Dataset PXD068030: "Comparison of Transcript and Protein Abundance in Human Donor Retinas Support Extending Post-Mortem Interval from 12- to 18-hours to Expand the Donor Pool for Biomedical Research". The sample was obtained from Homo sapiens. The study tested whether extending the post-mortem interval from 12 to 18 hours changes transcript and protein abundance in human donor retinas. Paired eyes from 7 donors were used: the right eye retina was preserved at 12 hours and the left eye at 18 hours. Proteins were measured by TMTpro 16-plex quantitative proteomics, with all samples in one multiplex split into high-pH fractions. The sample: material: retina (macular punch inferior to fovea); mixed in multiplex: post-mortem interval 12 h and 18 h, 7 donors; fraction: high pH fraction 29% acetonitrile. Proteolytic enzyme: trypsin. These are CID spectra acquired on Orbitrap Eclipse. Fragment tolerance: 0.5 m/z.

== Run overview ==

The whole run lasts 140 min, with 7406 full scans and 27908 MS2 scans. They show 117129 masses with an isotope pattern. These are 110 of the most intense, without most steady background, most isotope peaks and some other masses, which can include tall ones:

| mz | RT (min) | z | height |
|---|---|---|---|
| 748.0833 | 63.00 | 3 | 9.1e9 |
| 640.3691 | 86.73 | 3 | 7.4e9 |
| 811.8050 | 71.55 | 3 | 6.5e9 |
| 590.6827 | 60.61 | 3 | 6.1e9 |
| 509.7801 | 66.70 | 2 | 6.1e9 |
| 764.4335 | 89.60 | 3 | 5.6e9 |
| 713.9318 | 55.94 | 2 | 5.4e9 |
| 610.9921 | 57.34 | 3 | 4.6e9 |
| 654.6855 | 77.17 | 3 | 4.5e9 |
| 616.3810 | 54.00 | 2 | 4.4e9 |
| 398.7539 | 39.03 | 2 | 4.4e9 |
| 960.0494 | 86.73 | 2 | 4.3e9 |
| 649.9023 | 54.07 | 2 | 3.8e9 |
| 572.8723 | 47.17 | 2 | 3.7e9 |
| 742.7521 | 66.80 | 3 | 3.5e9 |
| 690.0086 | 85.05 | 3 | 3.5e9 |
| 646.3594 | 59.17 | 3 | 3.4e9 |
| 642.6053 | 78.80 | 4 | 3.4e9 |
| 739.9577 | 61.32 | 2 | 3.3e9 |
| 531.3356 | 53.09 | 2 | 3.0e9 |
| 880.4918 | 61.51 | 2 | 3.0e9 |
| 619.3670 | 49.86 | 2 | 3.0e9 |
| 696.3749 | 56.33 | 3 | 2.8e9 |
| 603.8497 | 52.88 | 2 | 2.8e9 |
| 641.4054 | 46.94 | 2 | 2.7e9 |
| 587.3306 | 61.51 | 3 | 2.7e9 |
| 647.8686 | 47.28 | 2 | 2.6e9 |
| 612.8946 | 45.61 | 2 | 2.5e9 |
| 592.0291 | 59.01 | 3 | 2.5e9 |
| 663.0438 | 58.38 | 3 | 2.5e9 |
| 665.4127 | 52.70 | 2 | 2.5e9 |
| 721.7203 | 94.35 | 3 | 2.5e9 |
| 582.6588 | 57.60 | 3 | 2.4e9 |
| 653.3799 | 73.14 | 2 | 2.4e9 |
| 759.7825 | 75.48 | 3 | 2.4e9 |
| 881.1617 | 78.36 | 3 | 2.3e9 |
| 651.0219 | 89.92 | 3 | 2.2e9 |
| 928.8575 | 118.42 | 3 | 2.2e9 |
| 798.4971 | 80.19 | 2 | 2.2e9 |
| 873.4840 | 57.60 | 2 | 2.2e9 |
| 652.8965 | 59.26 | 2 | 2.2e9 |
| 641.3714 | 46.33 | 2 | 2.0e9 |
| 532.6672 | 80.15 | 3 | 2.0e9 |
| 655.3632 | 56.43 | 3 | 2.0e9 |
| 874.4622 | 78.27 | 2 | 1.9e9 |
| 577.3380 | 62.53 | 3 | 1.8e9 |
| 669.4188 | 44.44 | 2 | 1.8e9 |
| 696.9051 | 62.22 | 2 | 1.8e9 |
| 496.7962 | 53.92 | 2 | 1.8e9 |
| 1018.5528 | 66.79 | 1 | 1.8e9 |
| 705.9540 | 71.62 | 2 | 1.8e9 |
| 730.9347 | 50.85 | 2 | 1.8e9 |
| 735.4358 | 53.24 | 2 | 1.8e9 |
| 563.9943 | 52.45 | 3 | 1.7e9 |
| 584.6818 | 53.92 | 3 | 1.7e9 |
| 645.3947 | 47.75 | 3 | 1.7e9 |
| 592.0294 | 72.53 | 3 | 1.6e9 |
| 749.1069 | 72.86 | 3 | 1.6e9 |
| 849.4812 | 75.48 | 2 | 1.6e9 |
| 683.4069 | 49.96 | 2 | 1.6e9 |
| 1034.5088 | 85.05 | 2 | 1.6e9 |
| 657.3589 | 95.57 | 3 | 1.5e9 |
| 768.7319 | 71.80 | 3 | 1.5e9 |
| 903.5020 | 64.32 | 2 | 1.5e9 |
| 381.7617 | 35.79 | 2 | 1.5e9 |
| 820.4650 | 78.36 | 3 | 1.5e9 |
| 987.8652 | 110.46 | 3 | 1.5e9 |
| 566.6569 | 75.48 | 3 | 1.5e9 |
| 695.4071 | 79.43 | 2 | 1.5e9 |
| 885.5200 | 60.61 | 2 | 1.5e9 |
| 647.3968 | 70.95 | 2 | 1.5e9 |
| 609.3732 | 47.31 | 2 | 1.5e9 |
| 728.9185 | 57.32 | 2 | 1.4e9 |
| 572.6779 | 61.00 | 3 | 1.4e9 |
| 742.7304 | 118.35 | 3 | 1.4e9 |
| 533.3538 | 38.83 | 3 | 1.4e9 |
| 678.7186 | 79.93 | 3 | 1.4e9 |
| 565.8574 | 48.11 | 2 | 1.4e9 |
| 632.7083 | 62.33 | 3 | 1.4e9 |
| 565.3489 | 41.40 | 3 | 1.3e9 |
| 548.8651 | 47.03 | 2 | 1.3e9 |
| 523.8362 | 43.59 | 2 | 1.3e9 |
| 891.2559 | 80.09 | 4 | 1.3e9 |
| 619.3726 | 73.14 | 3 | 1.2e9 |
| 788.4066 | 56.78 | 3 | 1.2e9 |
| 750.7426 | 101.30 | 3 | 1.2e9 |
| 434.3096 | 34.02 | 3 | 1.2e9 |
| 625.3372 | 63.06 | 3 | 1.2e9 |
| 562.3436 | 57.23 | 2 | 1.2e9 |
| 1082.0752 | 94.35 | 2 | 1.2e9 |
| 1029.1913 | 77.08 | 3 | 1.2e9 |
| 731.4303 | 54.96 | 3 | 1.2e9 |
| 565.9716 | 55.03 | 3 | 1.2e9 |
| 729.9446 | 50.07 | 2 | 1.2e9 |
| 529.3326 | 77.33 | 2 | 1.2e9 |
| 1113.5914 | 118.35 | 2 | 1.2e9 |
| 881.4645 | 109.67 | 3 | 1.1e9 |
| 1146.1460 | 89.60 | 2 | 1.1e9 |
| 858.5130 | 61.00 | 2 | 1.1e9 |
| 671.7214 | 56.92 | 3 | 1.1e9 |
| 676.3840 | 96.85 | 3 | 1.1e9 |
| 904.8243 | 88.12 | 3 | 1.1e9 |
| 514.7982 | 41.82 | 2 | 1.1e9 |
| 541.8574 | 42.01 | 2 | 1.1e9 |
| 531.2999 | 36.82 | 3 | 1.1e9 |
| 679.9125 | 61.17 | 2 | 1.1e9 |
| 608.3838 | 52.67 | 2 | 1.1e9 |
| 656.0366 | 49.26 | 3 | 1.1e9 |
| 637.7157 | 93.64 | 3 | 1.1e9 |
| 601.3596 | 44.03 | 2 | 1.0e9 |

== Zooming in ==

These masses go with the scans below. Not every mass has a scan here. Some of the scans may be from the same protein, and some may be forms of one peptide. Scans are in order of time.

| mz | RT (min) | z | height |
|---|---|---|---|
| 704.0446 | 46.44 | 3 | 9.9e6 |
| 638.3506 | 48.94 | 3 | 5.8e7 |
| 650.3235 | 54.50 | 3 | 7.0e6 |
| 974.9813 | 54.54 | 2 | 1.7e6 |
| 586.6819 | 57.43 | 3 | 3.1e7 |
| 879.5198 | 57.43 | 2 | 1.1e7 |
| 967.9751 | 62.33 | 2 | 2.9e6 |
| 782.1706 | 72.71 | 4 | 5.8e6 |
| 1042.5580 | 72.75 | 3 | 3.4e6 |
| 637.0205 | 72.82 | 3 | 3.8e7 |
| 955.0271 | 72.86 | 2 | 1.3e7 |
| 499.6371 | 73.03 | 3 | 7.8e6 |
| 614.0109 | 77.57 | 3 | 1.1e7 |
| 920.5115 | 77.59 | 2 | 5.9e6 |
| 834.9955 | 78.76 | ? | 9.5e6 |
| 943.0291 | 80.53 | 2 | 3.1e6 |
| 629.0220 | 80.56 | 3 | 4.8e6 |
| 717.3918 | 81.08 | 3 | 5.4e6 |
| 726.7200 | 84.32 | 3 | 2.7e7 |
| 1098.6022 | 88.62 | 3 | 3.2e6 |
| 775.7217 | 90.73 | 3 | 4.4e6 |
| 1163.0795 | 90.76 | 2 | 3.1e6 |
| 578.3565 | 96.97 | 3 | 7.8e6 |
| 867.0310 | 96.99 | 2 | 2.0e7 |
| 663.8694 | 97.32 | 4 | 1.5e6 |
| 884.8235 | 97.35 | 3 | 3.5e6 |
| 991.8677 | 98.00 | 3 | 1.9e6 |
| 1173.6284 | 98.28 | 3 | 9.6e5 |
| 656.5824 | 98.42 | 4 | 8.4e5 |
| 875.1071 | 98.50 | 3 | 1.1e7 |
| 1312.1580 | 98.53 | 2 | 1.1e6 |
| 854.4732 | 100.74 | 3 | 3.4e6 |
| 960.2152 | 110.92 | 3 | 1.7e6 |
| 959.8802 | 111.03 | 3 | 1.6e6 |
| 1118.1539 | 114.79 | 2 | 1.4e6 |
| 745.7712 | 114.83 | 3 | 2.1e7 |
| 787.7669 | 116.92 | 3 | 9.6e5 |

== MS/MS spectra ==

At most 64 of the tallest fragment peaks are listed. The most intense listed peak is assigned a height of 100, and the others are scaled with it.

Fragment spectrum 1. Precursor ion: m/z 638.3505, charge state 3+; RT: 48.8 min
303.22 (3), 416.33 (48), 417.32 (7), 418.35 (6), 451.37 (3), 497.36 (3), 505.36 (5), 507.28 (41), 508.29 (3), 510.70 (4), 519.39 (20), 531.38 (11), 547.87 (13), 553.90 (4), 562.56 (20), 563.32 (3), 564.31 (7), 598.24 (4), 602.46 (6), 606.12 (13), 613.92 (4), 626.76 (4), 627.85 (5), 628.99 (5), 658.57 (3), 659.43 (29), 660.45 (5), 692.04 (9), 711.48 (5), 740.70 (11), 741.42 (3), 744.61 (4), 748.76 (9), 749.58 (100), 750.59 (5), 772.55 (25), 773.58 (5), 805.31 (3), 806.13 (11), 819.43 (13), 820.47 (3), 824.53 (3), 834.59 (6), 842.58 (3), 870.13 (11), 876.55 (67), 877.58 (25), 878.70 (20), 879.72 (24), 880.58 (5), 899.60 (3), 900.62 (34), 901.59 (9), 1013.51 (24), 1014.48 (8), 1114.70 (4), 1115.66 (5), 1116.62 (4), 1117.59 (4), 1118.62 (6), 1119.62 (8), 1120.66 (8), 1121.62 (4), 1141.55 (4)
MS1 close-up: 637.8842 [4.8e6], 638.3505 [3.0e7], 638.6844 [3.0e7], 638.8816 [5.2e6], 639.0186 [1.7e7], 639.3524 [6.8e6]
Top candidate: [+304.2071]-LIAGIQHGC[+57.0215]QDIGAR
How sure: very high
From: Inosine-5'-monophosphate dehydrogenase 1 (IMPDH1, P20839)
Marked peaks: 303.22 = y3+, 416.33 = y4+, 417.32 = y4+ 13C, 507.28 = y9++, 519.39 = b7++, 531.38 = y5+ or b2+, 547.87 = b8++, 602.46 = b3+, 659.43 = y6+, 660.45 = y6+ 13C, 692.04 = y13++ or b10++, 744.61 = a5+, 748.76 = y14++, 749.58 = b11++, 772.55 = b5+, 773.58 = b5+ 13C, 806.13 = b12++, 819.43 = y7+, 820.47 = y7+ 13C, 834.59 = b13++, 870.13 = b14++, 876.55 = y8+, 877.58 = y8+ 13C, 900.62 = b6+, 901.59 = b6+ 13C, 1013.51 = y9+, 1014.48 = y9+ 13C, 1141.55 = y10+

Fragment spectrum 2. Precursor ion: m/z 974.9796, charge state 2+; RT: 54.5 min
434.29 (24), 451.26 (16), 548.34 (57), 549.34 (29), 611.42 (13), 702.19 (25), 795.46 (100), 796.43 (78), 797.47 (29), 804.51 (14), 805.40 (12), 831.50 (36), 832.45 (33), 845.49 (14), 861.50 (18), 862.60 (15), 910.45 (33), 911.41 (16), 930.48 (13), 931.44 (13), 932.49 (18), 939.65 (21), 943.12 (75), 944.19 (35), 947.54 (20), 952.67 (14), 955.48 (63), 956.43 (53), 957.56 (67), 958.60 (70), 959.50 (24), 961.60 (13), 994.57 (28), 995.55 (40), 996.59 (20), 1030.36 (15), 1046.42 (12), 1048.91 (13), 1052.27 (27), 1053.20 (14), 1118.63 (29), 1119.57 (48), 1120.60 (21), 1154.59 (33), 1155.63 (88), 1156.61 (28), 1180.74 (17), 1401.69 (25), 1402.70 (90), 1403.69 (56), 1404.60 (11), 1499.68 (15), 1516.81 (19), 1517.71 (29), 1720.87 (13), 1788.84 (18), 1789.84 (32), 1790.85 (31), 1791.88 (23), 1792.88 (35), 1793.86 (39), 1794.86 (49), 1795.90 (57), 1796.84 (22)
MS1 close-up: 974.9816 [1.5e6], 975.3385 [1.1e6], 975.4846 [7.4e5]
Top candidate: [+304.2071]-ENPWYC[+57.0215]PSC[+57.0215]K[+304.2071]
How sure: very high
From: Ubiquitin carboxyl-terminal hydrolase 11 (USP11, P51784)
Marked peaks: 434.29 = b1+, 451.26 = y1+, 548.34 = b2+, 611.42 = y2+, 795.46 = y4+, 831.50 = b4+, 955.48 = y5+, 994.57 = b5+, 1118.63 = y6+, 1154.59 = b6+, 1401.69 = y8+

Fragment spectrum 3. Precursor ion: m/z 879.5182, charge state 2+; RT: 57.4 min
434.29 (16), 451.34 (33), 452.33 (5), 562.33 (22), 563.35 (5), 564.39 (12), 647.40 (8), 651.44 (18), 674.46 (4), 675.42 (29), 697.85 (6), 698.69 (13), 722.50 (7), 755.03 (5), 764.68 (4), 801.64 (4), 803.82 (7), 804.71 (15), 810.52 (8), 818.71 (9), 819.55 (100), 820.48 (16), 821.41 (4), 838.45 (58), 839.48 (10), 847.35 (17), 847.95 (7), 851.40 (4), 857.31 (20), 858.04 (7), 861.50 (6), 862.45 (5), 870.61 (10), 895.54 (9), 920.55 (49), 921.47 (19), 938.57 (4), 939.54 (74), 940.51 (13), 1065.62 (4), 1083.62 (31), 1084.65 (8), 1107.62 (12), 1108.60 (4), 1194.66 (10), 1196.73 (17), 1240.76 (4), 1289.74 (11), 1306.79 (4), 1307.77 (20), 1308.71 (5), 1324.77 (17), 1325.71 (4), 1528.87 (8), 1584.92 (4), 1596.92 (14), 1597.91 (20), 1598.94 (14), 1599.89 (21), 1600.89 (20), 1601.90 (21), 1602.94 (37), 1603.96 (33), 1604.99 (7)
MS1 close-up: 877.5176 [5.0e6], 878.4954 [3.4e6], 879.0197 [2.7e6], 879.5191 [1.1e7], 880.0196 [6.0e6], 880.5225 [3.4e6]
Top candidate: [+304.2071]-EQLYTPASLK[+304.2071]
How sure: very high
From: OX-2 membrane glycoprotein (CD200, P41217)
Marked peaks: 434.29 = b1+, 451.34 = y1+, 452.33 = y1+ 13C, 562.33 = b2+, 563.35 = b2+ 13C, 564.39 = y2+, 647.40 = a3+, 651.44 = y3+, 675.42 = b3+, 722.50 = y4+, 801.64 = y5-H2O+, 810.52 = a4+, 819.55 = y5+, 838.45 = b4+, 839.48 = b4+ 13C, 870.61 = precursor-H2O++, 920.55 = y6+, 939.54 = b5+, 940.51 = b5+ 13C, 1065.62 = y7-H2O+, 1083.62 = y7+, 1084.65 = y7+ 13C, 1107.62 = b7+, 1108.60 = b7+ 13C, 1194.66 = b8+, 1196.73 = y8+, 1289.74 = b9-H2O+, 1306.79 = y9-H2O+, 1307.77 = b9+, 1308.71 = b9+ 13C, 1324.77 = y9+, 1325.71 = y9+ 13C

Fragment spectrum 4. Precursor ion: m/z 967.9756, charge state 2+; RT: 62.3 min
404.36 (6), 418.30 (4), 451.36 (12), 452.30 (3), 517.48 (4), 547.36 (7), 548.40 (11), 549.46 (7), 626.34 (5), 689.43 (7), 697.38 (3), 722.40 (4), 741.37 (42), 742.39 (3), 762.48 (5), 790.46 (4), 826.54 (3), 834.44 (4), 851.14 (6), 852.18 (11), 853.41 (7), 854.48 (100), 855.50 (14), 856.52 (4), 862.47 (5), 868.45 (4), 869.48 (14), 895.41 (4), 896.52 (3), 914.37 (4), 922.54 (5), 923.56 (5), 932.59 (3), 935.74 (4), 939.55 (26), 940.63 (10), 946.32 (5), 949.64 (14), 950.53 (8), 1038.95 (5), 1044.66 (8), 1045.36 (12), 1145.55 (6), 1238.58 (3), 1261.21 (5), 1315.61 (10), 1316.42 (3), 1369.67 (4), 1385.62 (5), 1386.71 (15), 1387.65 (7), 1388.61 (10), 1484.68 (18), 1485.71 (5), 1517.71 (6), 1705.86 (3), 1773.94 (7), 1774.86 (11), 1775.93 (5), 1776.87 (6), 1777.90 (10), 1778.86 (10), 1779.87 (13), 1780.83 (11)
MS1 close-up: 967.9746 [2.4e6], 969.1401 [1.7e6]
Top candidate: [+304.2071]-LEGWC[+57.0215]C[+57.0215]QMDK[+304.2071]
How sure: high
From: Disks large-associated protein 4 (DLGAP4, Q9Y2H0)
Marked peaks: 418.30 = b1+, 451.36 = y1+, 452.30 = y1+ 13C, 547.36 = b2+, 548.40 = y2-H2O+, 697.38 = y3+, 762.48 = a4+, 790.46 = b4+, 922.54 = a5+, 932.59 = b5-H2O+, 1145.55 = y6+, 1238.58 = b7+, 1369.67 = b8+, 1388.61 = y8+, 1484.68 = b9+, 1485.71 = b9+ 13C, 1517.71 = y9+

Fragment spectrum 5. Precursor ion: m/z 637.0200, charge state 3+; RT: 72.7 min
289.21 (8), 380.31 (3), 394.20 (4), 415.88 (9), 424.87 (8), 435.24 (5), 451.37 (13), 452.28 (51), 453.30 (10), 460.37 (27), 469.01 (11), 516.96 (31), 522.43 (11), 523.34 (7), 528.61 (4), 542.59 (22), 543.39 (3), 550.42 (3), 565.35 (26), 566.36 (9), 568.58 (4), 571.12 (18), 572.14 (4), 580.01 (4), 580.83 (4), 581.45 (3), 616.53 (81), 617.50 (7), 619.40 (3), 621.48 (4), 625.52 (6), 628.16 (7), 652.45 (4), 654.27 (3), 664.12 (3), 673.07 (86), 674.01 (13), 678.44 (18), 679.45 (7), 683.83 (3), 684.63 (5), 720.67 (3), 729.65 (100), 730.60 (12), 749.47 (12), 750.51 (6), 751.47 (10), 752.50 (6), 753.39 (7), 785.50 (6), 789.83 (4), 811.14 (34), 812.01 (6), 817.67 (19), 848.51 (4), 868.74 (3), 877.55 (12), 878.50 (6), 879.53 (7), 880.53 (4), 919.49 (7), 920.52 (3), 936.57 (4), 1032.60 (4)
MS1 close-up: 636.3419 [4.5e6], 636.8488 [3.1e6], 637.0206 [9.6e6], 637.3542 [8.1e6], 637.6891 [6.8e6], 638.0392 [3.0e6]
Top candidate: [+304.2071]-ADANTAAIQAILYNR
How sure: very high
From: NADH-ubiquinone oxidoreductase chain 5 (MT-ND5, P03915)
Marked peaks: 289.21 = y2+, 435.24 = y3-NH3+, 451.37 = b7-H2O++, 452.28 = y3+, 453.30 = y3+ 13C, 460.37 = b7++, 516.96 = b8++, 565.35 = y4+, 566.36 = y4+ 13C, 580.83 = b9++, 616.53 = b10++, 673.07 = b11++, 678.44 = y5+, 679.45 = y5+ 13C, 729.65 = b12++, 749.47 = y6+, 750.51 = y6+ 13C, 811.14 = b13++, 848.51 = b6+, 877.55 = y7+, 878.50 = y7+ 13C, 919.49 = b7+, 920.52 = b7+ 13C, 1032.60 = b8+

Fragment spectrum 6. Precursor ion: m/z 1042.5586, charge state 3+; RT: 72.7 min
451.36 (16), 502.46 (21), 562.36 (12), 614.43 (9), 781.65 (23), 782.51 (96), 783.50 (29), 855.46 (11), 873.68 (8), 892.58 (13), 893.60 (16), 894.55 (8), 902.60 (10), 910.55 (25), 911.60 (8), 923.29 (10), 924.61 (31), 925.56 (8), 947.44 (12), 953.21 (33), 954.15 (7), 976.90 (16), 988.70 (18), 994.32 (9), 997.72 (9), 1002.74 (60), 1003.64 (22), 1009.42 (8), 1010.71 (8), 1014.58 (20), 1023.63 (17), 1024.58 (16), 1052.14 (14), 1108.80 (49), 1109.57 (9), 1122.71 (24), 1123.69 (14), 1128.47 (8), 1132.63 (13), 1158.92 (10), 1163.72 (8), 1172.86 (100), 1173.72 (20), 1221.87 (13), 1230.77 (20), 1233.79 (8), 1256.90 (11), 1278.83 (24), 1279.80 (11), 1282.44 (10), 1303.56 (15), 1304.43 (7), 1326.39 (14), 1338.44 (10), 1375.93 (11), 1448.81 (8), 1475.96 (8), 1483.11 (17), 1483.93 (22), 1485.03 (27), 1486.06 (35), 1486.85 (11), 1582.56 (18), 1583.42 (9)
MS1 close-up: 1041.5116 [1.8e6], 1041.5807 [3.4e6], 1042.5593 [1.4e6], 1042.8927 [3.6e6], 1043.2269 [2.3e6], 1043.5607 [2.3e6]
Top candidate: [+304.2071]-AVSPENMVTFSENHGVVIQPAYK[+304.2071]
How sure: very high
From: OX-2 membrane glycoprotein (CD200, P41217)
Marked peaks: 451.36 = y1+, 562.36 = b3+, 614.43 = y2+, 782.51 = y4+, 783.50 = y4+ 13C, 873.68 = y13++, 892.58 = y5-H2O+, 902.60 = b6+, 910.55 = y5+, 911.60 = y5+ 13C, 924.61 = b14++, 947.44 = y14++, 953.21 = b15++, 988.70 = y15-H2O++, 997.72 = y15++, 1002.74 = b16++, 1023.63 = y6+, 1052.14 = b17++, 1108.80 = b18++, 1122.71 = y7+, 1123.69 = y7+ 13C, 1132.63 = b8+, 1163.72 = b19-H2O++, 1172.86 = b19++, 1221.87 = y8+, 1233.79 = b9+, 1256.90 = b21++, 1278.83 = y9+, 1279.80 = y9+ 13C, 1326.39 = y21++, 1338.44 = b22++, 1375.93 = y22++

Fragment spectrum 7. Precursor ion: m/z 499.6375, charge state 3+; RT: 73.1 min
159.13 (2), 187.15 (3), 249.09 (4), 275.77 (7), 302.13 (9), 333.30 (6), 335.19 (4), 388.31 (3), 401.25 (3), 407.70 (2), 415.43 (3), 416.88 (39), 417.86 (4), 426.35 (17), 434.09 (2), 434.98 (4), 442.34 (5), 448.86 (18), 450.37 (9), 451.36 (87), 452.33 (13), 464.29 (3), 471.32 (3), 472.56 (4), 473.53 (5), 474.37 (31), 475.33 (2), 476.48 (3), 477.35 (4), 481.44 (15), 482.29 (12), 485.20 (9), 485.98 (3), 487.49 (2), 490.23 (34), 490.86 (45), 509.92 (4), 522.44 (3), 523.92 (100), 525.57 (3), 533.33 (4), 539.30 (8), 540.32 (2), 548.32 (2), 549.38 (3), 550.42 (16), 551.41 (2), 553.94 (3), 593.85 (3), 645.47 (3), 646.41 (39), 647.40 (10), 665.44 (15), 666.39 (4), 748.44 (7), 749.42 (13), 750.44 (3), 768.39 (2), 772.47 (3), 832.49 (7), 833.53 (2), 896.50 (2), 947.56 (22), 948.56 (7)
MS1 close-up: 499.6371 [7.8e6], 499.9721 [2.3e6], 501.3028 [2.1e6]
Top candidate: [+304.2071]-DILWDVK[+304.2071]
How sure: very high
From: Leucine--tRNA ligase, mitochondrial (LARS2, Q15031)
Marked peaks: 159.13 = Imm-W, 275.77 = y2++, 416.88 = b4++, 426.35 = y4++, 451.36 = y1+, 452.33 = y1+ 13C, 474.37 = b5++, 523.92 = b6++, 533.33 = b2+, 539.30 = y6++, 550.42 = y2+, 551.41 = y2+ 13C, 646.41 = b3+, 665.44 = y3+, 666.39 = y3+ 13C, 832.49 = b4+, 947.56 = b5+, 948.56 = b5+ 13C

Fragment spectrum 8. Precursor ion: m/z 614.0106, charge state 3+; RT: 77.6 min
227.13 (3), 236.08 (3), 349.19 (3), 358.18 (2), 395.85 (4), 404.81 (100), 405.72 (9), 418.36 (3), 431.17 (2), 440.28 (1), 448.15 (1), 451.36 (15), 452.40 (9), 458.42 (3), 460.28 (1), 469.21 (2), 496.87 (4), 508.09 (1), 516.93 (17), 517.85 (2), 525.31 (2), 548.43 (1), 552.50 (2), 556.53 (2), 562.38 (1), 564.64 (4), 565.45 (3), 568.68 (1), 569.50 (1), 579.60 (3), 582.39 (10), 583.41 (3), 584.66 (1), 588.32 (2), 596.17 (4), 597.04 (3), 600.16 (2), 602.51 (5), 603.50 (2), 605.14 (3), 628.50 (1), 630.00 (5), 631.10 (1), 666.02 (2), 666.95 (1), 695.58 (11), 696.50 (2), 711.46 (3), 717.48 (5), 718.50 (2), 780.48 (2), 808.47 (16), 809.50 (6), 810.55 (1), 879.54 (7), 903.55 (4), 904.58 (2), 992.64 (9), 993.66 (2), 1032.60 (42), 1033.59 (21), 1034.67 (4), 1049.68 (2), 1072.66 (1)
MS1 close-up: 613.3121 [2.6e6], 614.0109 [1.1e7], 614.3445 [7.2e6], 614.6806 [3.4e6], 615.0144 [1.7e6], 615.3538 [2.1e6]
Top candidate: [+304.2071]-IAIDWEPEMK[+304.2071]
How sure: very high
From: Ubiquitin carboxyl-terminal hydrolase 11 (USP11, P51784)
Marked peaks: 404.81 = y4++, 418.36 = b1+, 451.36 = y1+, 469.21 = y5++, 516.93 = b6++, 582.39 = y2+, 583.41 = y2+ 13C, 602.51 = b3+, 603.50 = b3+ 13C, 630.00 = b8++, 695.58 = b9++, 711.46 = y3+, 717.48 = b4+, 718.50 = b4+ 13C, 808.47 = y4+, 809.50 = y4+ 13C, 903.55 = b5+, 904.58 = b5+ 13C, 1032.60 = b6+, 1033.59 = b6+ 13C

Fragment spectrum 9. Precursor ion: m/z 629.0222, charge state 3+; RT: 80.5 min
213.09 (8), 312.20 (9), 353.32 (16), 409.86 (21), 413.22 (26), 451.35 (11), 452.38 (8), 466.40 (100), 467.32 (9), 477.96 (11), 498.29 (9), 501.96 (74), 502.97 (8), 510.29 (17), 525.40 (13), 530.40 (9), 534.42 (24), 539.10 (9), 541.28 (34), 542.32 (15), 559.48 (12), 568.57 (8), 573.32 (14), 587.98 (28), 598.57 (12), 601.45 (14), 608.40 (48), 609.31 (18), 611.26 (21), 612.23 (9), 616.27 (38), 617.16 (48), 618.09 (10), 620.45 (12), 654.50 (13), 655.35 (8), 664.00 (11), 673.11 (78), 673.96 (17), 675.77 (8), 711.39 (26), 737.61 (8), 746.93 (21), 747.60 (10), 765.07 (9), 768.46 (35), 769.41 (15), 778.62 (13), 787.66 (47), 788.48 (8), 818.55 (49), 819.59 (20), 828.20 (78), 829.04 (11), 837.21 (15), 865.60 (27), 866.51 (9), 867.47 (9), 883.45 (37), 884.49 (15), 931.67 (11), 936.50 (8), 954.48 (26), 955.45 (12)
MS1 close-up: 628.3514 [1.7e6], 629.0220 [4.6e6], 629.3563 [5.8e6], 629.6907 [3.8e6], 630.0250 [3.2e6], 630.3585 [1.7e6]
Top candidate: [+304.2071]-FGVPIIADGGIQTVGH
How sure: very high
From: Inosine-5'-monophosphate dehydrogenase 1 (IMPDH1, P20839)
Marked peaks: 213.09 = y2+, 312.20 = y3+, 413.22 = y4+, 477.96 = y10++, 501.96 = b7++, 534.42 = y11++, 541.28 = y5+, 542.32 = y5+ 13C, 559.48 = b8++, 587.98 = b9++, 608.40 = b3+, 609.31 = b3+ 13C, 616.27 = b10++, 654.50 = y6+, 673.11 = b11++, 711.39 = y7+, 768.46 = y8+, 769.41 = y8+ 13C, 778.62 = b13-H2O++, 787.66 = b13++, 818.55 = b5+, 819.59 = b5+ 13C, 828.20 = b14-H2O++, 837.21 = b14++, 865.60 = b15++, 883.45 = y9+, 884.49 = y9+ 13C, 931.67 = b6+, 936.50 = y10-H2O+, 954.48 = y10+, 955.45 = y10+ 13C

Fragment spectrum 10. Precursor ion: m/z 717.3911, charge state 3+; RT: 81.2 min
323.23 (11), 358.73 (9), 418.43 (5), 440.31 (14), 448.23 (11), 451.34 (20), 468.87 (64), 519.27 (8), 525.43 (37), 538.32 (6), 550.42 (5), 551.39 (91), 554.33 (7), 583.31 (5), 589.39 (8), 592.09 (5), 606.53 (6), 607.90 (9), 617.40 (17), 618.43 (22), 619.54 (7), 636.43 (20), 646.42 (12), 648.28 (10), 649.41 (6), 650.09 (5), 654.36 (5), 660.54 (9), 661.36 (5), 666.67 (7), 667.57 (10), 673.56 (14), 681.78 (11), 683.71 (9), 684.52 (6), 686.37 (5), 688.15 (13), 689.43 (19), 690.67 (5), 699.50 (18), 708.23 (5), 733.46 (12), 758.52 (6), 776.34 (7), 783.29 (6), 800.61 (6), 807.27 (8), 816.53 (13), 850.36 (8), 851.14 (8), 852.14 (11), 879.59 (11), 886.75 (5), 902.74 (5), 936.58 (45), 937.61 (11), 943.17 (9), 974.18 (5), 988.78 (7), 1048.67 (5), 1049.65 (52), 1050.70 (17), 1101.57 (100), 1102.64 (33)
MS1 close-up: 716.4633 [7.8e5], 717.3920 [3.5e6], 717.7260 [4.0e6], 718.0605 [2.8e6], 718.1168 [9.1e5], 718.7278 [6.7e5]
Top candidate: [+304.2071]-LAQVYGLPDLQEAC[+57.0215]LR
How sure: very high
From: Kelch-like protein 42 (KLHL42, Q9P2K6)
Marked peaks: 418.43 = b1+, 448.23 = y3+, 468.87 = b6++, 519.27 = y4+, 525.43 = b7++, 551.39 = y9++, 589.39 = a3+, 607.90 = y10++, 617.40 = b3+, 636.43 = y11++, 648.28 = y5+, 688.15 = b10++, 699.50 = b4-NH3+, 776.34 = y6+, 816.53 = b12++, 852.14 = b13++, 879.59 = b5+, 936.58 = b6+, 937.61 = b6+ 13C, 988.78 = b15++, 1049.65 = b7+, 1050.70 = b7+ 13C, 1101.57 = y9+, 1102.64 = y9+ 13C

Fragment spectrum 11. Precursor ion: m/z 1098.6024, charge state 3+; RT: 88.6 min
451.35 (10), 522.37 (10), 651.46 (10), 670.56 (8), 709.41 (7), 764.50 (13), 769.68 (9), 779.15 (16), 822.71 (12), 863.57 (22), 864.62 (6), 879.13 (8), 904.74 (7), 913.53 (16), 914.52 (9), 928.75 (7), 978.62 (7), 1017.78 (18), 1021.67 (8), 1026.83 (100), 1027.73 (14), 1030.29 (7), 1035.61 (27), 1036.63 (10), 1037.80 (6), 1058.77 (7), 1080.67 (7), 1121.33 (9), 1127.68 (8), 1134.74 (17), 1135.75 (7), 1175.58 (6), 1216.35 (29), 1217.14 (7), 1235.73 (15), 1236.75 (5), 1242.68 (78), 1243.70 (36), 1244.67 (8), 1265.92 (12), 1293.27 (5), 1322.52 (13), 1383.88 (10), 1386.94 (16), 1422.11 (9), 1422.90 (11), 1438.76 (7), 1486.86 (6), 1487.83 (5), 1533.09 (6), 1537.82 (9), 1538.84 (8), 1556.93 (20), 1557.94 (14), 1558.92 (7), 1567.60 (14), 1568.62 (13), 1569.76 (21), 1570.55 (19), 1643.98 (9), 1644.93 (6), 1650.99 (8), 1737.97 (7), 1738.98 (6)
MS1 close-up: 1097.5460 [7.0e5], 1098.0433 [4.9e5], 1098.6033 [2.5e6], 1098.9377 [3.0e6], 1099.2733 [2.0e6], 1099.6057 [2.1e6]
Top candidate: [+304.2071]-FEQGFITDPVVLSPSHTVGDVLEAK[+304.2071]
How sure: very high
From: Inosine-5'-monophosphate dehydrogenase 1 (IMPDH1, P20839)
Marked peaks: 451.35 = y1+, 522.37 = y2+, 651.46 = y3+, 670.56 = b9++, 709.41 = b3+, 764.50 = y4+, 779.15 = y12++, 822.71 = y13++, 863.57 = y5+, 864.62 = y5+ 13C, 879.13 = y14++, 913.53 = b5+, 914.52 = b5+ 13C, 928.75 = y15++, 978.62 = y6+, 1017.78 = y17-H2O++, 1026.83 = y17++, 1030.29 = b16++, 1035.61 = y7+, 1036.63 = y7+ 13C, 1080.67 = b17++, 1121.33 = b18-H2O++, 1127.68 = b7+, 1134.74 = y8+, 1135.75 = y8+ 13C, 1216.35 = b20++, 1235.73 = y9+, 1236.75 = y9+ 13C, 1242.68 = b8+, 1243.70 = b8+ 13C, 1265.92 = b21++, 1293.27 = y22++, 1322.52 = b22++, 1386.94 = b23++, 1422.11 = y24++ or b24++, 1438.76 = b10+, 1537.82 = b11+, 1556.93 = y12+, 1557.94 = y12+ 13C, 1643.98 = y13+, 1644.93 = y13+ 13C, 1650.99 = b12+, 1737.97 = b13+

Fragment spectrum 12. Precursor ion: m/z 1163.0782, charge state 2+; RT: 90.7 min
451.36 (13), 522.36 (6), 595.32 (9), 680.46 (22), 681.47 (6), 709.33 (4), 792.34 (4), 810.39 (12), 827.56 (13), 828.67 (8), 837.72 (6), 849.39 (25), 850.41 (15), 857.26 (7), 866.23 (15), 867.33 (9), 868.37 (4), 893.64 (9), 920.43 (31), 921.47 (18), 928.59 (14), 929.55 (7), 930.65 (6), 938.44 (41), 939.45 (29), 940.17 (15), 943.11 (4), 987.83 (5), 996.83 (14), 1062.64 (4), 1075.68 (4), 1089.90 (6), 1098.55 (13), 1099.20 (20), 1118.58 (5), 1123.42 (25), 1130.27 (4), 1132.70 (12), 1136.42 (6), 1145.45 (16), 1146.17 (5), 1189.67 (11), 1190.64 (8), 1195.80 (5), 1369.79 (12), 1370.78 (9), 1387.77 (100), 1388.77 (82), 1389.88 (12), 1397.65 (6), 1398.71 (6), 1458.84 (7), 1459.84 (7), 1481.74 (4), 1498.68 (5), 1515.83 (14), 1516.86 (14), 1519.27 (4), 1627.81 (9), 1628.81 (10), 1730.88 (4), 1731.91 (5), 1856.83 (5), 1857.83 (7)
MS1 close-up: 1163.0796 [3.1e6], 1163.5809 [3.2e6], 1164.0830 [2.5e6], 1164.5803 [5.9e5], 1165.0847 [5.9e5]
Top candidate: [+42.0106]-SGFNFGGTGAPTGGFTFGTAK[+304.2071]
How sure: very high
From: Nuclear pore glycoprotein p62 (NUP62, P37198)
Marked peaks: 451.36 = y1+, 522.36 = y2+, 595.32 = b5+, 680.46 = y4+, 709.33 = b7+, 792.34 = b8-H2O+, 810.39 = b8+, 827.56 = y5+, 828.67 = y5+ 13C, 837.72 = y15++, 849.39 = b9-H2O+, 866.23 = y16++, 920.43 = b10-H2O+, 921.47 = b10-H2O+ 13C, 928.59 = y6+, 929.55 = y6+ 13C, 938.44 = b10+, 939.45 = b10+ 13C, 996.83 = y18++, 1075.68 = y7+, 1098.55 = y20++, 1118.58 = b12-H2O+, 1132.70 = y8+, 1136.42 = b12+, 1189.67 = y9+, 1190.64 = y9+ 13C, 1369.79 = y11-H2O+, 1387.77 = y11+, 1388.77 = y11+ 13C, 1397.65 = b15+, 1398.71 = b15+ 13C, 1458.84 = y12+, 1459.84 = y12+ 13C, 1481.74 = b16-NH3+, 1498.68 = b16+, 1515.83 = y13+, 1516.86 = y13+ 13C, 1627.81 = b17-H2O+, 1628.81 = b17-NH3+, 1730.88 = y16+, 1731.91 = y16+ 13C, 1856.83 = b20-H2O+, 1857.83 = b20-NH3+

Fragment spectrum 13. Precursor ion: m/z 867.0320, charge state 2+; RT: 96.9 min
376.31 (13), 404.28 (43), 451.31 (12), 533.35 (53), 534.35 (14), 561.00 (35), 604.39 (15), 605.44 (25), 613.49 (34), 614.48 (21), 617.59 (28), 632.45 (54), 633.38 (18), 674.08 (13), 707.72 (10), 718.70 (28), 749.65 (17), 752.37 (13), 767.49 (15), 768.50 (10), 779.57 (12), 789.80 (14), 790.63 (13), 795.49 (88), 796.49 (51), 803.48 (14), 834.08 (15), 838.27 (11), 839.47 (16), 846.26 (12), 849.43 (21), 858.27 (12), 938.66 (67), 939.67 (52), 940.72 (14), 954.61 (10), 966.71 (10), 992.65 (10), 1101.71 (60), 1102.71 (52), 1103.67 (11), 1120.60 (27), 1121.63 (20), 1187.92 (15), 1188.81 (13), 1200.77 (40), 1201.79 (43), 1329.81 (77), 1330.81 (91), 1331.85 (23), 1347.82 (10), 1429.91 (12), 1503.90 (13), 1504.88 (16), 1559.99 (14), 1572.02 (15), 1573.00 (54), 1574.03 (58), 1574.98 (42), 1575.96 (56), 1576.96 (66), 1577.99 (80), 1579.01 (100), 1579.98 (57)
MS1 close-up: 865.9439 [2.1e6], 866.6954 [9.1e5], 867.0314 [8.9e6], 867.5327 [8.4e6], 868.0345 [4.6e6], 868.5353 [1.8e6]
Top candidate: [+304.2071]-VEVYPVELLLVR
How sure: high
From: Ubiquitin carboxyl-terminal hydrolase 11 (USP11, P51784)
Marked peaks: 376.31 = a1+, 404.28 = b1+, 533.35 = b2+, 534.35 = b2+ 13C, 604.39 = a3+, 613.49 = y5+, 632.45 = b3+, 633.38 = b3+ 13C, 767.49 = a4+, 795.49 = b4+, 796.49 = b4+ 13C, 858.27 = precursor-H2O++, 938.66 = y8+, 1101.71 = y9+, 1102.71 = y9+ 13C, 1120.60 = b7+, 1121.63 = b7+ 13C, 1200.77 = y10+, 1329.81 = y11+

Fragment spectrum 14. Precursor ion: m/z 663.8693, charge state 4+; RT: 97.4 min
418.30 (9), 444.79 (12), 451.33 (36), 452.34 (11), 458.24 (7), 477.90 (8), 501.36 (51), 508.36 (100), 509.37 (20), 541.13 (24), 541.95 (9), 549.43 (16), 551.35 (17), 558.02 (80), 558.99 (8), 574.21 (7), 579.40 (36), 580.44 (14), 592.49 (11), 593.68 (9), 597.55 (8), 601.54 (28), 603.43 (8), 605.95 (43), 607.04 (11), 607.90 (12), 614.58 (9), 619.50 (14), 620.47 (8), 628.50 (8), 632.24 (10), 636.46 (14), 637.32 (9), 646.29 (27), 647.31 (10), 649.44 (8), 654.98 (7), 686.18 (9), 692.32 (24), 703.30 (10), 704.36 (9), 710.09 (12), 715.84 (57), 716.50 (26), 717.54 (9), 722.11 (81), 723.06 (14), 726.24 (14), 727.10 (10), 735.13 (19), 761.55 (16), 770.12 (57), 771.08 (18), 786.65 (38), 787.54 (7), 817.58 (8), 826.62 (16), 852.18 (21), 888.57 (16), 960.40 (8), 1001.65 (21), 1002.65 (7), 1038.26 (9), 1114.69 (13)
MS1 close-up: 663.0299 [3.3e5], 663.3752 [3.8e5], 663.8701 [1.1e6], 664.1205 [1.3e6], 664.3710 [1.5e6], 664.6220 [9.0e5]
Top candidate: [+304.2071]-IGQIDGLISQLEMDQQAGK[+304.2071]
How sure: very high
From: Mitochondrial proton/calcium exchanger protein (LETM1, O95202)
Marked peaks: 418.30 = b1+, 451.33 = y1+, 452.34 = y1+ 13C, 501.36 = b7++, 508.36 = y2+, 509.37 = y2+ 13C, 558.02 = b8++, 579.40 = y3+, 580.44 = y3+ 13C, 592.49 = b9-H2O++, 601.54 = b9++, 603.43 = b3+, 605.95 = y8++, 716.50 = b4+, 717.54 = b4+ 13C, 722.11 = b11++, 770.12 = y11++, 786.65 = b12++, 817.58 = y12-H2O++ or y5-H2O+, 826.62 = y12++, 852.18 = b13++, 888.57 = b6+, 1001.65 = b7+, 1002.65 = b7+ 13C, 1114.69 = b8+

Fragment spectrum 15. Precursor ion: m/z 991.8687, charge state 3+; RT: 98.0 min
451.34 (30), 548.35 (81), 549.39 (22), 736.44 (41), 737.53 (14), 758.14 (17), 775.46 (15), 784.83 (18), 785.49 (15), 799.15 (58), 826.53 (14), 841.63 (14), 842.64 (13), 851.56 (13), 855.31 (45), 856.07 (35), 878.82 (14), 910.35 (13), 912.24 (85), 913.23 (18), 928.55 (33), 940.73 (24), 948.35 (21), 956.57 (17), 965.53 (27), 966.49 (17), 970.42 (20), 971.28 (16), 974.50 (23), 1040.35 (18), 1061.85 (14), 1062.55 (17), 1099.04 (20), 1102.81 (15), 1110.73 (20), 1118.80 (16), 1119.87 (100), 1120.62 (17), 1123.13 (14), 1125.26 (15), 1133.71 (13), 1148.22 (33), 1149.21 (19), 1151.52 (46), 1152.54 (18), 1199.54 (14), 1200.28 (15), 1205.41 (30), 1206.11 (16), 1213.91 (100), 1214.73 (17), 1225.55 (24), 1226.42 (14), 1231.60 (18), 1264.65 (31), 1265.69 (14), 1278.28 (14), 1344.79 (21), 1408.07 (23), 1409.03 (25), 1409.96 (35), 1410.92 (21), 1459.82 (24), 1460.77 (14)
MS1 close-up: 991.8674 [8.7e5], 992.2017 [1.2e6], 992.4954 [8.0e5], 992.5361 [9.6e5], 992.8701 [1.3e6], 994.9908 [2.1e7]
Top candidate: [+304.2071]-DELLTNQLIDHLLGENDGMPK[+304.2071]
How sure: very high
From: WD repeat-containing protein 19 (WDR19, Q8NEZ3)
Marked peaks: 451.34 = y1+, 548.35 = y2+, 736.44 = y4+, 737.53 = y4+ 13C, 758.14 = y11++, 775.46 = b4+, 799.15 = b11++, 851.56 = y5+, 855.31 = b12++, 912.24 = b13++, 928.55 = y14++, 940.73 = b14++, 965.53 = y6+, 966.49 = y6+ 13C, 1062.55 = b16++, 1110.73 = b17-H2O++, 1119.87 = b17++, 1148.22 = b18++, 1151.52 = y8+, 1152.54 = y8+ 13C, 1213.91 = b19++, 1231.60 = b8+, 1264.65 = y9+, 1265.69 = y9+ 13C, 1344.79 = b9+, 1459.82 = b10+, 1460.77 = b10+ 13C

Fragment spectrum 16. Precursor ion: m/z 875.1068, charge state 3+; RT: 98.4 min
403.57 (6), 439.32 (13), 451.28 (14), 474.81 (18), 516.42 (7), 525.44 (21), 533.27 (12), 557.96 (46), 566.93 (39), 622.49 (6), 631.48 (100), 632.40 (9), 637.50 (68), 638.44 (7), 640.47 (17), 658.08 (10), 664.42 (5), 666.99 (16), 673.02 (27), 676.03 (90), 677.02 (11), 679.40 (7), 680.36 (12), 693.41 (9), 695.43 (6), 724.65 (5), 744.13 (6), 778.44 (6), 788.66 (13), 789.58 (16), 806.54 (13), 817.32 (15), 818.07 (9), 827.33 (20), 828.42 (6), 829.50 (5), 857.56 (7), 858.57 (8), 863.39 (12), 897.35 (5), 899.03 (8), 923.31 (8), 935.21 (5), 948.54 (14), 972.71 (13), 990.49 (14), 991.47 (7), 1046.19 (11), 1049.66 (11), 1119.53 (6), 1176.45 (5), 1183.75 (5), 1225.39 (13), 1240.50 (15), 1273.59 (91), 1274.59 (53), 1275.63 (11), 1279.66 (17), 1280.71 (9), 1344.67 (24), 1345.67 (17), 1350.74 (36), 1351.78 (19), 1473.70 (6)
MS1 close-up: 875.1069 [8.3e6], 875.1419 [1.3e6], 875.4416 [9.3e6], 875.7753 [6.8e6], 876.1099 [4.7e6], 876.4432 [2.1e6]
Top candidate: [+304.2071]-MGSLLAATTEAPGEYFFSDGVR
How sure: very high
From: Inosine-5'-monophosphate dehydrogenase 1 (IMPDH1, P20839)
Marked peaks: 439.32 = b6++, 474.81 = b7++, 525.44 = b8++, 533.27 = y5+, 637.50 = y11++, 640.47 = b10++, 666.99 = b11-H2O++, 673.02 = y12++, 676.03 = b11++, 680.36 = y6+, 693.41 = b4+, 724.65 = b12++, 744.13 = b13-H2O++, 778.44 = a5+, 806.54 = b5+, 817.32 = b14++, 827.33 = y7+, 828.42 = y7+ 13C, 899.03 = b15++, 948.54 = b7+, 972.71 = b16++, 990.49 = y8+, 991.47 = y8+ 13C, 1046.19 = b17++, 1049.66 = b8+, 1119.53 = y9+, 1176.45 = y10+, 1225.39 = b21++, 1273.59 = y11+, 1274.59 = y11+ 13C, 1279.66 = b10+, 1280.71 = b10+ 13C, 1344.67 = y12+, 1345.67 = y12+ 13C, 1350.74 = b11+, 1351.78 = b11+ 13C, 1473.70 = y13+

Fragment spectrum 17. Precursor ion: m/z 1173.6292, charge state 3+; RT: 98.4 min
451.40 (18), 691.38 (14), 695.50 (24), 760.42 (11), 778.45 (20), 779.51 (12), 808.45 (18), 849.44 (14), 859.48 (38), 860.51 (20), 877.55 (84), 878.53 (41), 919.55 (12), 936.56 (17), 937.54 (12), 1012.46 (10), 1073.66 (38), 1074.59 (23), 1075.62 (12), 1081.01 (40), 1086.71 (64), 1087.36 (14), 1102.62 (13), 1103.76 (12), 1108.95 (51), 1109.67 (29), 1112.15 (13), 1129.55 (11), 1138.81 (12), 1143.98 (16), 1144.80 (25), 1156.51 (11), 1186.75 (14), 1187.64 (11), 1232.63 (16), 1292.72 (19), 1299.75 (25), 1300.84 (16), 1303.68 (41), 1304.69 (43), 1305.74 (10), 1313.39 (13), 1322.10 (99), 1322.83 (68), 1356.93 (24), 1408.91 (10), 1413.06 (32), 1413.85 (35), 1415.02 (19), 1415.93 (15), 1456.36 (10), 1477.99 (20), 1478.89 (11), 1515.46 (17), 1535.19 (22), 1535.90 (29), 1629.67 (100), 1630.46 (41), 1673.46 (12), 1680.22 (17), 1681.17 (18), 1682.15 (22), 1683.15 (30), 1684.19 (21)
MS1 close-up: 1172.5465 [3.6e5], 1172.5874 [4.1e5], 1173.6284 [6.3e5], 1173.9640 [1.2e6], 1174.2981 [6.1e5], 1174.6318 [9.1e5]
Top candidate: [+304.2071]-WAESVPEEAPGFSNTSLIILHQLEDK[+304.2071]
How sure: very high
From: Nuclear pore complex protein Nup133 (NUP133, Q8WUM0)
Marked peaks: 451.40 = y1+, 691.38 = b3+, 695.50 = y3+, 760.42 = b4-H2O+, 778.45 = b4+, 779.51 = b4+ 13C, 808.45 = y4+, 859.48 = b5-H2O+, 860.51 = b5-H2O+ 13C, 877.55 = b5+, 878.53 = b5+ 13C, 919.55 = y5-NH3+, 936.56 = y5+, 937.54 = y5+ 13C, 1073.66 = y6+, 1074.59 = y6+ 13C, 1108.95 = y17++, 1186.75 = y7+, 1187.64 = y7+ 13C, 1232.63 = b8+, 1299.75 = y8+, 1300.84 = y8+ 13C, 1303.68 = b9+, 1322.10 = y21++, 1413.06 = b23++, 1535.19 = b25++

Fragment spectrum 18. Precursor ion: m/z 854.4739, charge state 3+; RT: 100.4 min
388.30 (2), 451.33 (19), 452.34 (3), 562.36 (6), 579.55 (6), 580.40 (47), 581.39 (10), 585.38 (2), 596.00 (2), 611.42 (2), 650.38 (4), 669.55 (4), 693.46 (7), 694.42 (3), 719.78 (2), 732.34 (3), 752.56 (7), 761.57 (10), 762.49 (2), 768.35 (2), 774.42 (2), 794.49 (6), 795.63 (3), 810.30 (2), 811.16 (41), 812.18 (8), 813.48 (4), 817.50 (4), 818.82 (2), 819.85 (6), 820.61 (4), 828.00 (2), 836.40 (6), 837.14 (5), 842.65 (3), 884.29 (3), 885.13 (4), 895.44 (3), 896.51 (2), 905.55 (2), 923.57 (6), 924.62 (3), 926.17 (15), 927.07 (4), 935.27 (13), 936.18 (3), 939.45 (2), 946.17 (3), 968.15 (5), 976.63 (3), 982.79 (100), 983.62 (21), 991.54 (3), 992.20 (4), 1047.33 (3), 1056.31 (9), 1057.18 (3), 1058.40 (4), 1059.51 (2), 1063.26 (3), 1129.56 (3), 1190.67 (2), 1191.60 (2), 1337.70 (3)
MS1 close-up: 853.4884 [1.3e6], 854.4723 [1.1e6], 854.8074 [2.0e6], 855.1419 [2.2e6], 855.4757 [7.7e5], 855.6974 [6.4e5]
Top candidate: [+304.2071]-LQEC[+57.0215]IELFTTVETLEK[+304.2071]
How sure: very high
From: Ubiquitin carboxyl-terminal hydrolase 11 (USP11, P51784)
Marked peaks: 451.33 = y1+, 452.34 = y1+ 13C, 580.40 = y2+, 581.39 = y2+ 13C, 669.55 = b8++, 693.46 = y3+, 694.42 = y3+ 13C, 761.57 = b10-H2O++, 794.49 = y4+, 795.63 = y4+ 13C, 811.16 = b11-H2O++, 817.50 = b4-H2O+, 905.55 = y5-H2O+, 923.57 = y5+, 924.62 = y5+ 13C, 926.17 = b13-H2O++, 935.27 = b13++ or y13-H2O++, 982.79 = b14-H2O++, 991.54 = b14++, 1056.31 = b15++, 1190.67 = b7+, 1337.70 = b8+

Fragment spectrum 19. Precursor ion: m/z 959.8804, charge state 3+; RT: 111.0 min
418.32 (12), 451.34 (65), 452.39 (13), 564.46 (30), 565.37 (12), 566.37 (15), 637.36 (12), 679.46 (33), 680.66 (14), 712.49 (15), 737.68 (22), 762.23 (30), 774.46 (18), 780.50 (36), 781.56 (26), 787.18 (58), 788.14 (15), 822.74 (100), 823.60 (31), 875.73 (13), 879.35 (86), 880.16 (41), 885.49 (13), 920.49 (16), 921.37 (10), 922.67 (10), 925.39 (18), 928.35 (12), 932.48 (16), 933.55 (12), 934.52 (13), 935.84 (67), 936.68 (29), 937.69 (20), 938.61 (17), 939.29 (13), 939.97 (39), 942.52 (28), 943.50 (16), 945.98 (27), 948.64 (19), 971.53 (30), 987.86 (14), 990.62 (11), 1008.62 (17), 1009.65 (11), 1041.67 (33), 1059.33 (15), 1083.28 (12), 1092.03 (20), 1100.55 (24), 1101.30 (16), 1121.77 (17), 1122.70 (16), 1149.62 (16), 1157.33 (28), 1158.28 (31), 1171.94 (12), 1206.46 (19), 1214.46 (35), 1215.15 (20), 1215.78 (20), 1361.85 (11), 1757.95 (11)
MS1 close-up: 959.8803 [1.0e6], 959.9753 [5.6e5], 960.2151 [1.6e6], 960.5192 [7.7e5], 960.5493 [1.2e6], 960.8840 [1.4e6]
Top candidate: [+304.2071]-LPIVNDC[+57.0215]DELVAIIAR[+0.9840]TDLK[+304.2071]
How sure: high
From: Inosine-5'-monophosphate dehydrogenase 1 (IMPDH1, P20839)
Marked peaks: 418.32 = b1+, 451.34 = y1+, 452.39 = y1+ 13C, 564.46 = y2+, 565.37 = y2+ 13C, 679.46 = y3+, 680.66 = y3+ 13C, 737.68 = b10++, 780.50 = y4+, 787.18 = b11++, 822.74 = b12++, 879.35 = b13++, 920.49 = y5-NH3+, 921.37 = y5-NH3+ 13C, 935.84 = b14++, 971.53 = b15++, 990.62 = y6-H2O+, 1008.62 = y6+, 1009.65 = y6+ 13C, 1100.55 = b17++, 1121.77 = y7+, 1214.46 = b19++

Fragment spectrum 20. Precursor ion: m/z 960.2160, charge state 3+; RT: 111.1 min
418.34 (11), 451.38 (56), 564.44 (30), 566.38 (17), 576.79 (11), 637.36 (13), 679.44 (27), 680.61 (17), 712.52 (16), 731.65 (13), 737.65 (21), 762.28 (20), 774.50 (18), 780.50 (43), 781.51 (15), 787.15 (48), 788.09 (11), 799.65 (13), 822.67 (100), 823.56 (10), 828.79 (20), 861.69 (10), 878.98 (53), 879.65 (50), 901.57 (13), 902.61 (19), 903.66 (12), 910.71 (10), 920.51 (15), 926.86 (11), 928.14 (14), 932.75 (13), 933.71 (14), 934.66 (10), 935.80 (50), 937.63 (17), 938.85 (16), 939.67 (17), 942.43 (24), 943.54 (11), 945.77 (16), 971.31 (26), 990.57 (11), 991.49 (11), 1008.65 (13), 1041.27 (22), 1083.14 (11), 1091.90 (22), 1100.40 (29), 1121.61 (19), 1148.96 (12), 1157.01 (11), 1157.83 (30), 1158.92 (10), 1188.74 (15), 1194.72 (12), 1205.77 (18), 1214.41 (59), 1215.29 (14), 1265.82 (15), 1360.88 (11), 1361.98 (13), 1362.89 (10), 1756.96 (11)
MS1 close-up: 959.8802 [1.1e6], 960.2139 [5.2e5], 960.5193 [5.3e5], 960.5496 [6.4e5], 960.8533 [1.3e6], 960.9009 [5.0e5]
Top candidate: [+304.2071]-LPIVN[+0.9840]DC[+57.0215]DELVAIIARTDLK[+304.2071] at M+1
How sure: moderate
Other candidates: [+304.2071]-LPIVNDC[+57.0215]DELVAIIARTDLK[+304.2071] at M+2 (very low)
From: Inosine-5'-monophosphate dehydrogenase 1 (IMPDH1, P20839), if the peptide is right
Marked peaks, taking the likeliest candidate: 418.34 = b1+, 451.38 = y1+, 564.44 = y2+, 679.44 = y3+, 780.50 = y4+, 781.51 = y4+ 13C, 787.15 = b11++, 822.67 = b12++, 879.65 = b13++, 935.80 = b14++, 939.67 = b6-H2O+, 990.57 = y6-NH3+, 1100.40 = b17++, 1157.83 = b18++, 1214.41 = b19++

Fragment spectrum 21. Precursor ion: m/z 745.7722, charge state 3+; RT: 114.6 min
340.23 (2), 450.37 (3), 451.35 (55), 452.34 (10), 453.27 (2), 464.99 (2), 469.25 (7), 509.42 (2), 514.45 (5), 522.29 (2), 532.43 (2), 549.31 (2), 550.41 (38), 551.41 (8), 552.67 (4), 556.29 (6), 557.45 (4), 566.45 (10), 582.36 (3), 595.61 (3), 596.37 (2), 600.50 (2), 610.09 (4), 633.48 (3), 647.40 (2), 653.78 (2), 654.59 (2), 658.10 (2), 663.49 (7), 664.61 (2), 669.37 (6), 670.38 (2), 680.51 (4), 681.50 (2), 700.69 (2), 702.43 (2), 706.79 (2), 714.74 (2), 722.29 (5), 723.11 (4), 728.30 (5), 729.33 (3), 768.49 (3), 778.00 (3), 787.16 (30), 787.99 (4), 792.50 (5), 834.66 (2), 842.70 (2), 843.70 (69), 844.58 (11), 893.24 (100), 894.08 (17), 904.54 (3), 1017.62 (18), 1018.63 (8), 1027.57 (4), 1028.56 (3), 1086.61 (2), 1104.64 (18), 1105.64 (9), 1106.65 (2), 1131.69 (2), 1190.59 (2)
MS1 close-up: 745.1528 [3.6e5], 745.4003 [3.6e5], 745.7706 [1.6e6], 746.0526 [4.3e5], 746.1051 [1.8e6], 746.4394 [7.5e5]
Top candidate: [+304.2071]-ELEDLLSPLEELVK[+304.2071]
How sure: very high
From: Nuclear pore glycoprotein p62 (NUP62, P37198)
Marked peaks: 451.35 = y1+, 452.34 = y1+ 13C, 550.41 = y2+, 551.41 = y2+ 13C, 566.45 = y7++, 610.09 = y8++, 663.49 = y3+, 664.61 = y3+ 13C, 778.00 = b11-H2O++, 787.16 = b11++, 792.50 = y4+, 843.70 = b12++, 893.24 = b13++, 1017.62 = b6+, 1018.63 = b6+ 13C, 1086.61 = b7-H2O+, 1104.64 = b7+, 1105.64 = b7+ 13C, 1131.69 = y7+

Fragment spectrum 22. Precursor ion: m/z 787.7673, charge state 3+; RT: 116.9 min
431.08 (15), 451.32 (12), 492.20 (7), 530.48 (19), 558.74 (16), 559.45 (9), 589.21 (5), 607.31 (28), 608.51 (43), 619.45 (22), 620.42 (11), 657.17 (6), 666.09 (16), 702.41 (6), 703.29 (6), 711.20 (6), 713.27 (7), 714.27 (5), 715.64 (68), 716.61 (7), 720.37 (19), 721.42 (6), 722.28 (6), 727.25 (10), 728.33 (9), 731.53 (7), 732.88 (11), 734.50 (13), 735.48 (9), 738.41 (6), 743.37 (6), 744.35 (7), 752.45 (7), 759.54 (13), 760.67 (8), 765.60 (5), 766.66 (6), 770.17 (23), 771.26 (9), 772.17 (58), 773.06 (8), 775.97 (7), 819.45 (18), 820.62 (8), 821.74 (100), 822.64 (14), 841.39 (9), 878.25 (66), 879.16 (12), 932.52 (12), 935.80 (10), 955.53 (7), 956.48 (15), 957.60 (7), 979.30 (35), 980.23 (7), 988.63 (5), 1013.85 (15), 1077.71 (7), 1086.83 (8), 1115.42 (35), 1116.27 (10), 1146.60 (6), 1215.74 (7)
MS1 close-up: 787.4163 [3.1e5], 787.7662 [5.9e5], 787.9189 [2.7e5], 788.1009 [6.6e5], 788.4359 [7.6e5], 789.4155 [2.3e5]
Top candidate: [+304.2071]-LDLLTQAGVDVIVLDSSQGN
How sure: high
From: Inosine-5'-monophosphate dehydrogenase 1 (IMPDH1, P20839)
Marked peaks: 492.20 = y5+, 530.48 = b7++, 589.21 = y6-H2O+, 607.31 = y6+, 608.51 = b9++, 666.09 = b10++, 702.41 = y7-H2O+, 703.29 = y7-NH3+, 715.64 = b11++, 720.37 = y7+, 721.42 = y7+ 13C, 731.53 = a4+, 759.54 = b4+, 772.17 = b12++, 819.45 = y8+, 820.62 = y8+ 13C, 821.74 = b13++, 878.25 = b14++, 932.52 = y9+, 935.80 = b15++, 979.30 = b16++, 988.63 = b6+, 1013.85 = b17-H2O++, 1077.71 = b18-H2O++, 1086.83 = b18++, 1115.42 = b19++, 1146.60 = y11+, 1215.74 = b9+

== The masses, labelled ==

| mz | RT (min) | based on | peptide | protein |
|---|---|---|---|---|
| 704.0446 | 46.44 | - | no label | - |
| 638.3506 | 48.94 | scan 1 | [+304.2071]-LIAGIQHGC[+57.0215]QDIGAR | IMPDH1 |
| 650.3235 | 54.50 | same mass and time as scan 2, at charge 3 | [+304.2071]-ENPWYC[+57.0215]PSC[+57.0215]K[+304.2071] | USP11 |
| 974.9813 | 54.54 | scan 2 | [+304.2071]-ENPWYC[+57.0215]PSC[+57.0215]K[+304.2071] | USP11 |
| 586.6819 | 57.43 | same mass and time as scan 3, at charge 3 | [+304.2071]-EQLYTPASLK[+304.2071] | CD200 |
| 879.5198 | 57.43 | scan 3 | [+304.2071]-EQLYTPASLK[+304.2071] | CD200 |
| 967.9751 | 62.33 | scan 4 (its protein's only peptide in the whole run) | [+304.2071]-LEGWC[+57.0215]C[+57.0215]QMDK[+304.2071] | DLGAP4 (rests on one peptide) |
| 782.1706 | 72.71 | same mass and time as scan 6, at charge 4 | [+304.2071]-AVSPENMVTFSENHGVVIQPAYK[+304.2071] | CD200 |
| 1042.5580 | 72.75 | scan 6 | [+304.2071]-AVSPENMVTFSENHGVVIQPAYK[+304.2071] | CD200 |
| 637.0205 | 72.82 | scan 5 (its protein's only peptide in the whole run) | [+304.2071]-ADANTAAIQAILYNR | MT-ND5 (rests on one peptide) |
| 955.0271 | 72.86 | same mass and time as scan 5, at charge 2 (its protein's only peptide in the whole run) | [+304.2071]-ADANTAAIQAILYNR | MT-ND5 (rests on one peptide) |
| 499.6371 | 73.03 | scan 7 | [+304.2071]-DILWDVK[+304.2071] | LARS2 |
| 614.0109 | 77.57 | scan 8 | [+304.2071]-IAIDWEPEMK[+304.2071] | USP11 |
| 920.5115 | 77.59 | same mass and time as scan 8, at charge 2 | [+304.2071]-IAIDWEPEMK[+304.2071] | USP11 |
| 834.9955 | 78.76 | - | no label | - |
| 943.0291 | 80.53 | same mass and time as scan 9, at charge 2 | [+304.2071]-FGVPIIADGGIQTVGH | IMPDH1 |
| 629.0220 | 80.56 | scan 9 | [+304.2071]-FGVPIIADGGIQTVGH | IMPDH1 |
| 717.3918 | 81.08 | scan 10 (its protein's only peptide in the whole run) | [+304.2071]-LAQVYGLPDLQEAC[+57.0215]LR | KLHL42 (rests on one peptide) |
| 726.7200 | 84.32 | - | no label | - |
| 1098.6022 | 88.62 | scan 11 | [+304.2071]-FEQGFITDPVVLSPSHTVGDVLEAK[+304.2071] | IMPDH1 |
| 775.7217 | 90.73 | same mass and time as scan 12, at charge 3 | [+42.0106]-SGFNFGGTGAPTGGFTFGTAK[+304.2071] | NUP62 |
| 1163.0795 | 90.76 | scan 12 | [+42.0106]-SGFNFGGTGAPTGGFTFGTAK[+304.2071] | NUP62 |
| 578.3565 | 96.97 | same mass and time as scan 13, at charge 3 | [+304.2071]-VEVYPVELLLVR | USP11 |
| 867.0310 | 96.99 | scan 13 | [+304.2071]-VEVYPVELLLVR | USP11 |
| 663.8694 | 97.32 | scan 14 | [+304.2071]-IGQIDGLISQLEMDQQAGK[+304.2071] | LETM1 |
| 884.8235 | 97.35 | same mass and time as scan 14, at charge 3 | [+304.2071]-IGQIDGLISQLEMDQQAGK[+304.2071] | LETM1 |
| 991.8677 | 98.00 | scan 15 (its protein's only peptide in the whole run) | [+304.2071]-DELLTNQLIDHLLGENDGMPK[+304.2071] | WDR19 (rests on one peptide) |
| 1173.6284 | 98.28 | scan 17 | [+304.2071]-WAESVPEEAPGFSNTSLIILHQLEDK[+304.2071] | NUP133 |
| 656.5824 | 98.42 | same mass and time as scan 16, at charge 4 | [+304.2071]-MGSLLAATTEAPGEYFFSDGVR | IMPDH1 |
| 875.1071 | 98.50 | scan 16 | [+304.2071]-MGSLLAATTEAPGEYFFSDGVR | IMPDH1 |
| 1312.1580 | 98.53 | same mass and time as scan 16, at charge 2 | [+304.2071]-MGSLLAATTEAPGEYFFSDGVR | IMPDH1 |
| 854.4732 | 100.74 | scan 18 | [+304.2071]-LQEC[+57.0215]IELFTTVETLEK[+304.2071] | USP11 |
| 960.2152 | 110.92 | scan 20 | [+304.2071]-LPIVN[+0.9840]DC[+57.0215]DELVAIIARTDLK[+304.2071] at M+1 (uncertain) | IMPDH1, if the peptide is right |
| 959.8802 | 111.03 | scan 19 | [+304.2071]-LPIVNDC[+57.0215]DELVAIIAR[+0.9840]TDLK[+304.2071] | IMPDH1 |
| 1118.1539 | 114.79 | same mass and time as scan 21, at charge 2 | [+304.2071]-ELEDLLSPLEELVK[+304.2071] | NUP62 |
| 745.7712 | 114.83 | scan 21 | [+304.2071]-ELEDLLSPLEELVK[+304.2071] | NUP62 |
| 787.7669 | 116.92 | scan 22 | [+304.2071]-LDLLTQAGVDVIVLDSSQGN | IMPDH1 |

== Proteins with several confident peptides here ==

- Scans 1, 9, 11, 16, 19 and 22: 6 peptides of Inosine-5'-monophosphate dehydrogenase 1 (IMPDH1, P20839). These scans cover residues 110-134, 209-228, 260-279, 357-372, 386-407 and 460-474 of its 514 residues. Scan 20 may belong here too.
- Scans 2, 8, 13 and 18: 4 peptides of Ubiquitin carboxyl-terminal hydrolase 11 (USP11, P51784). These scans cover residues 192-203, 743-752 and 781-806 of its 963 residues.
- Scans 3 and 6: 2 peptides of OX-2 membrane glycoprotein (CD200, P41217). These scans cover residues 41-50 and 69-91 of its 278 residues.
- Scans 12 and 21: 2 peptides of Nuclear pore glycoprotein p62 (NUP62, P37198). These scans cover residues 2-22 and 402-415 of its 522 residues.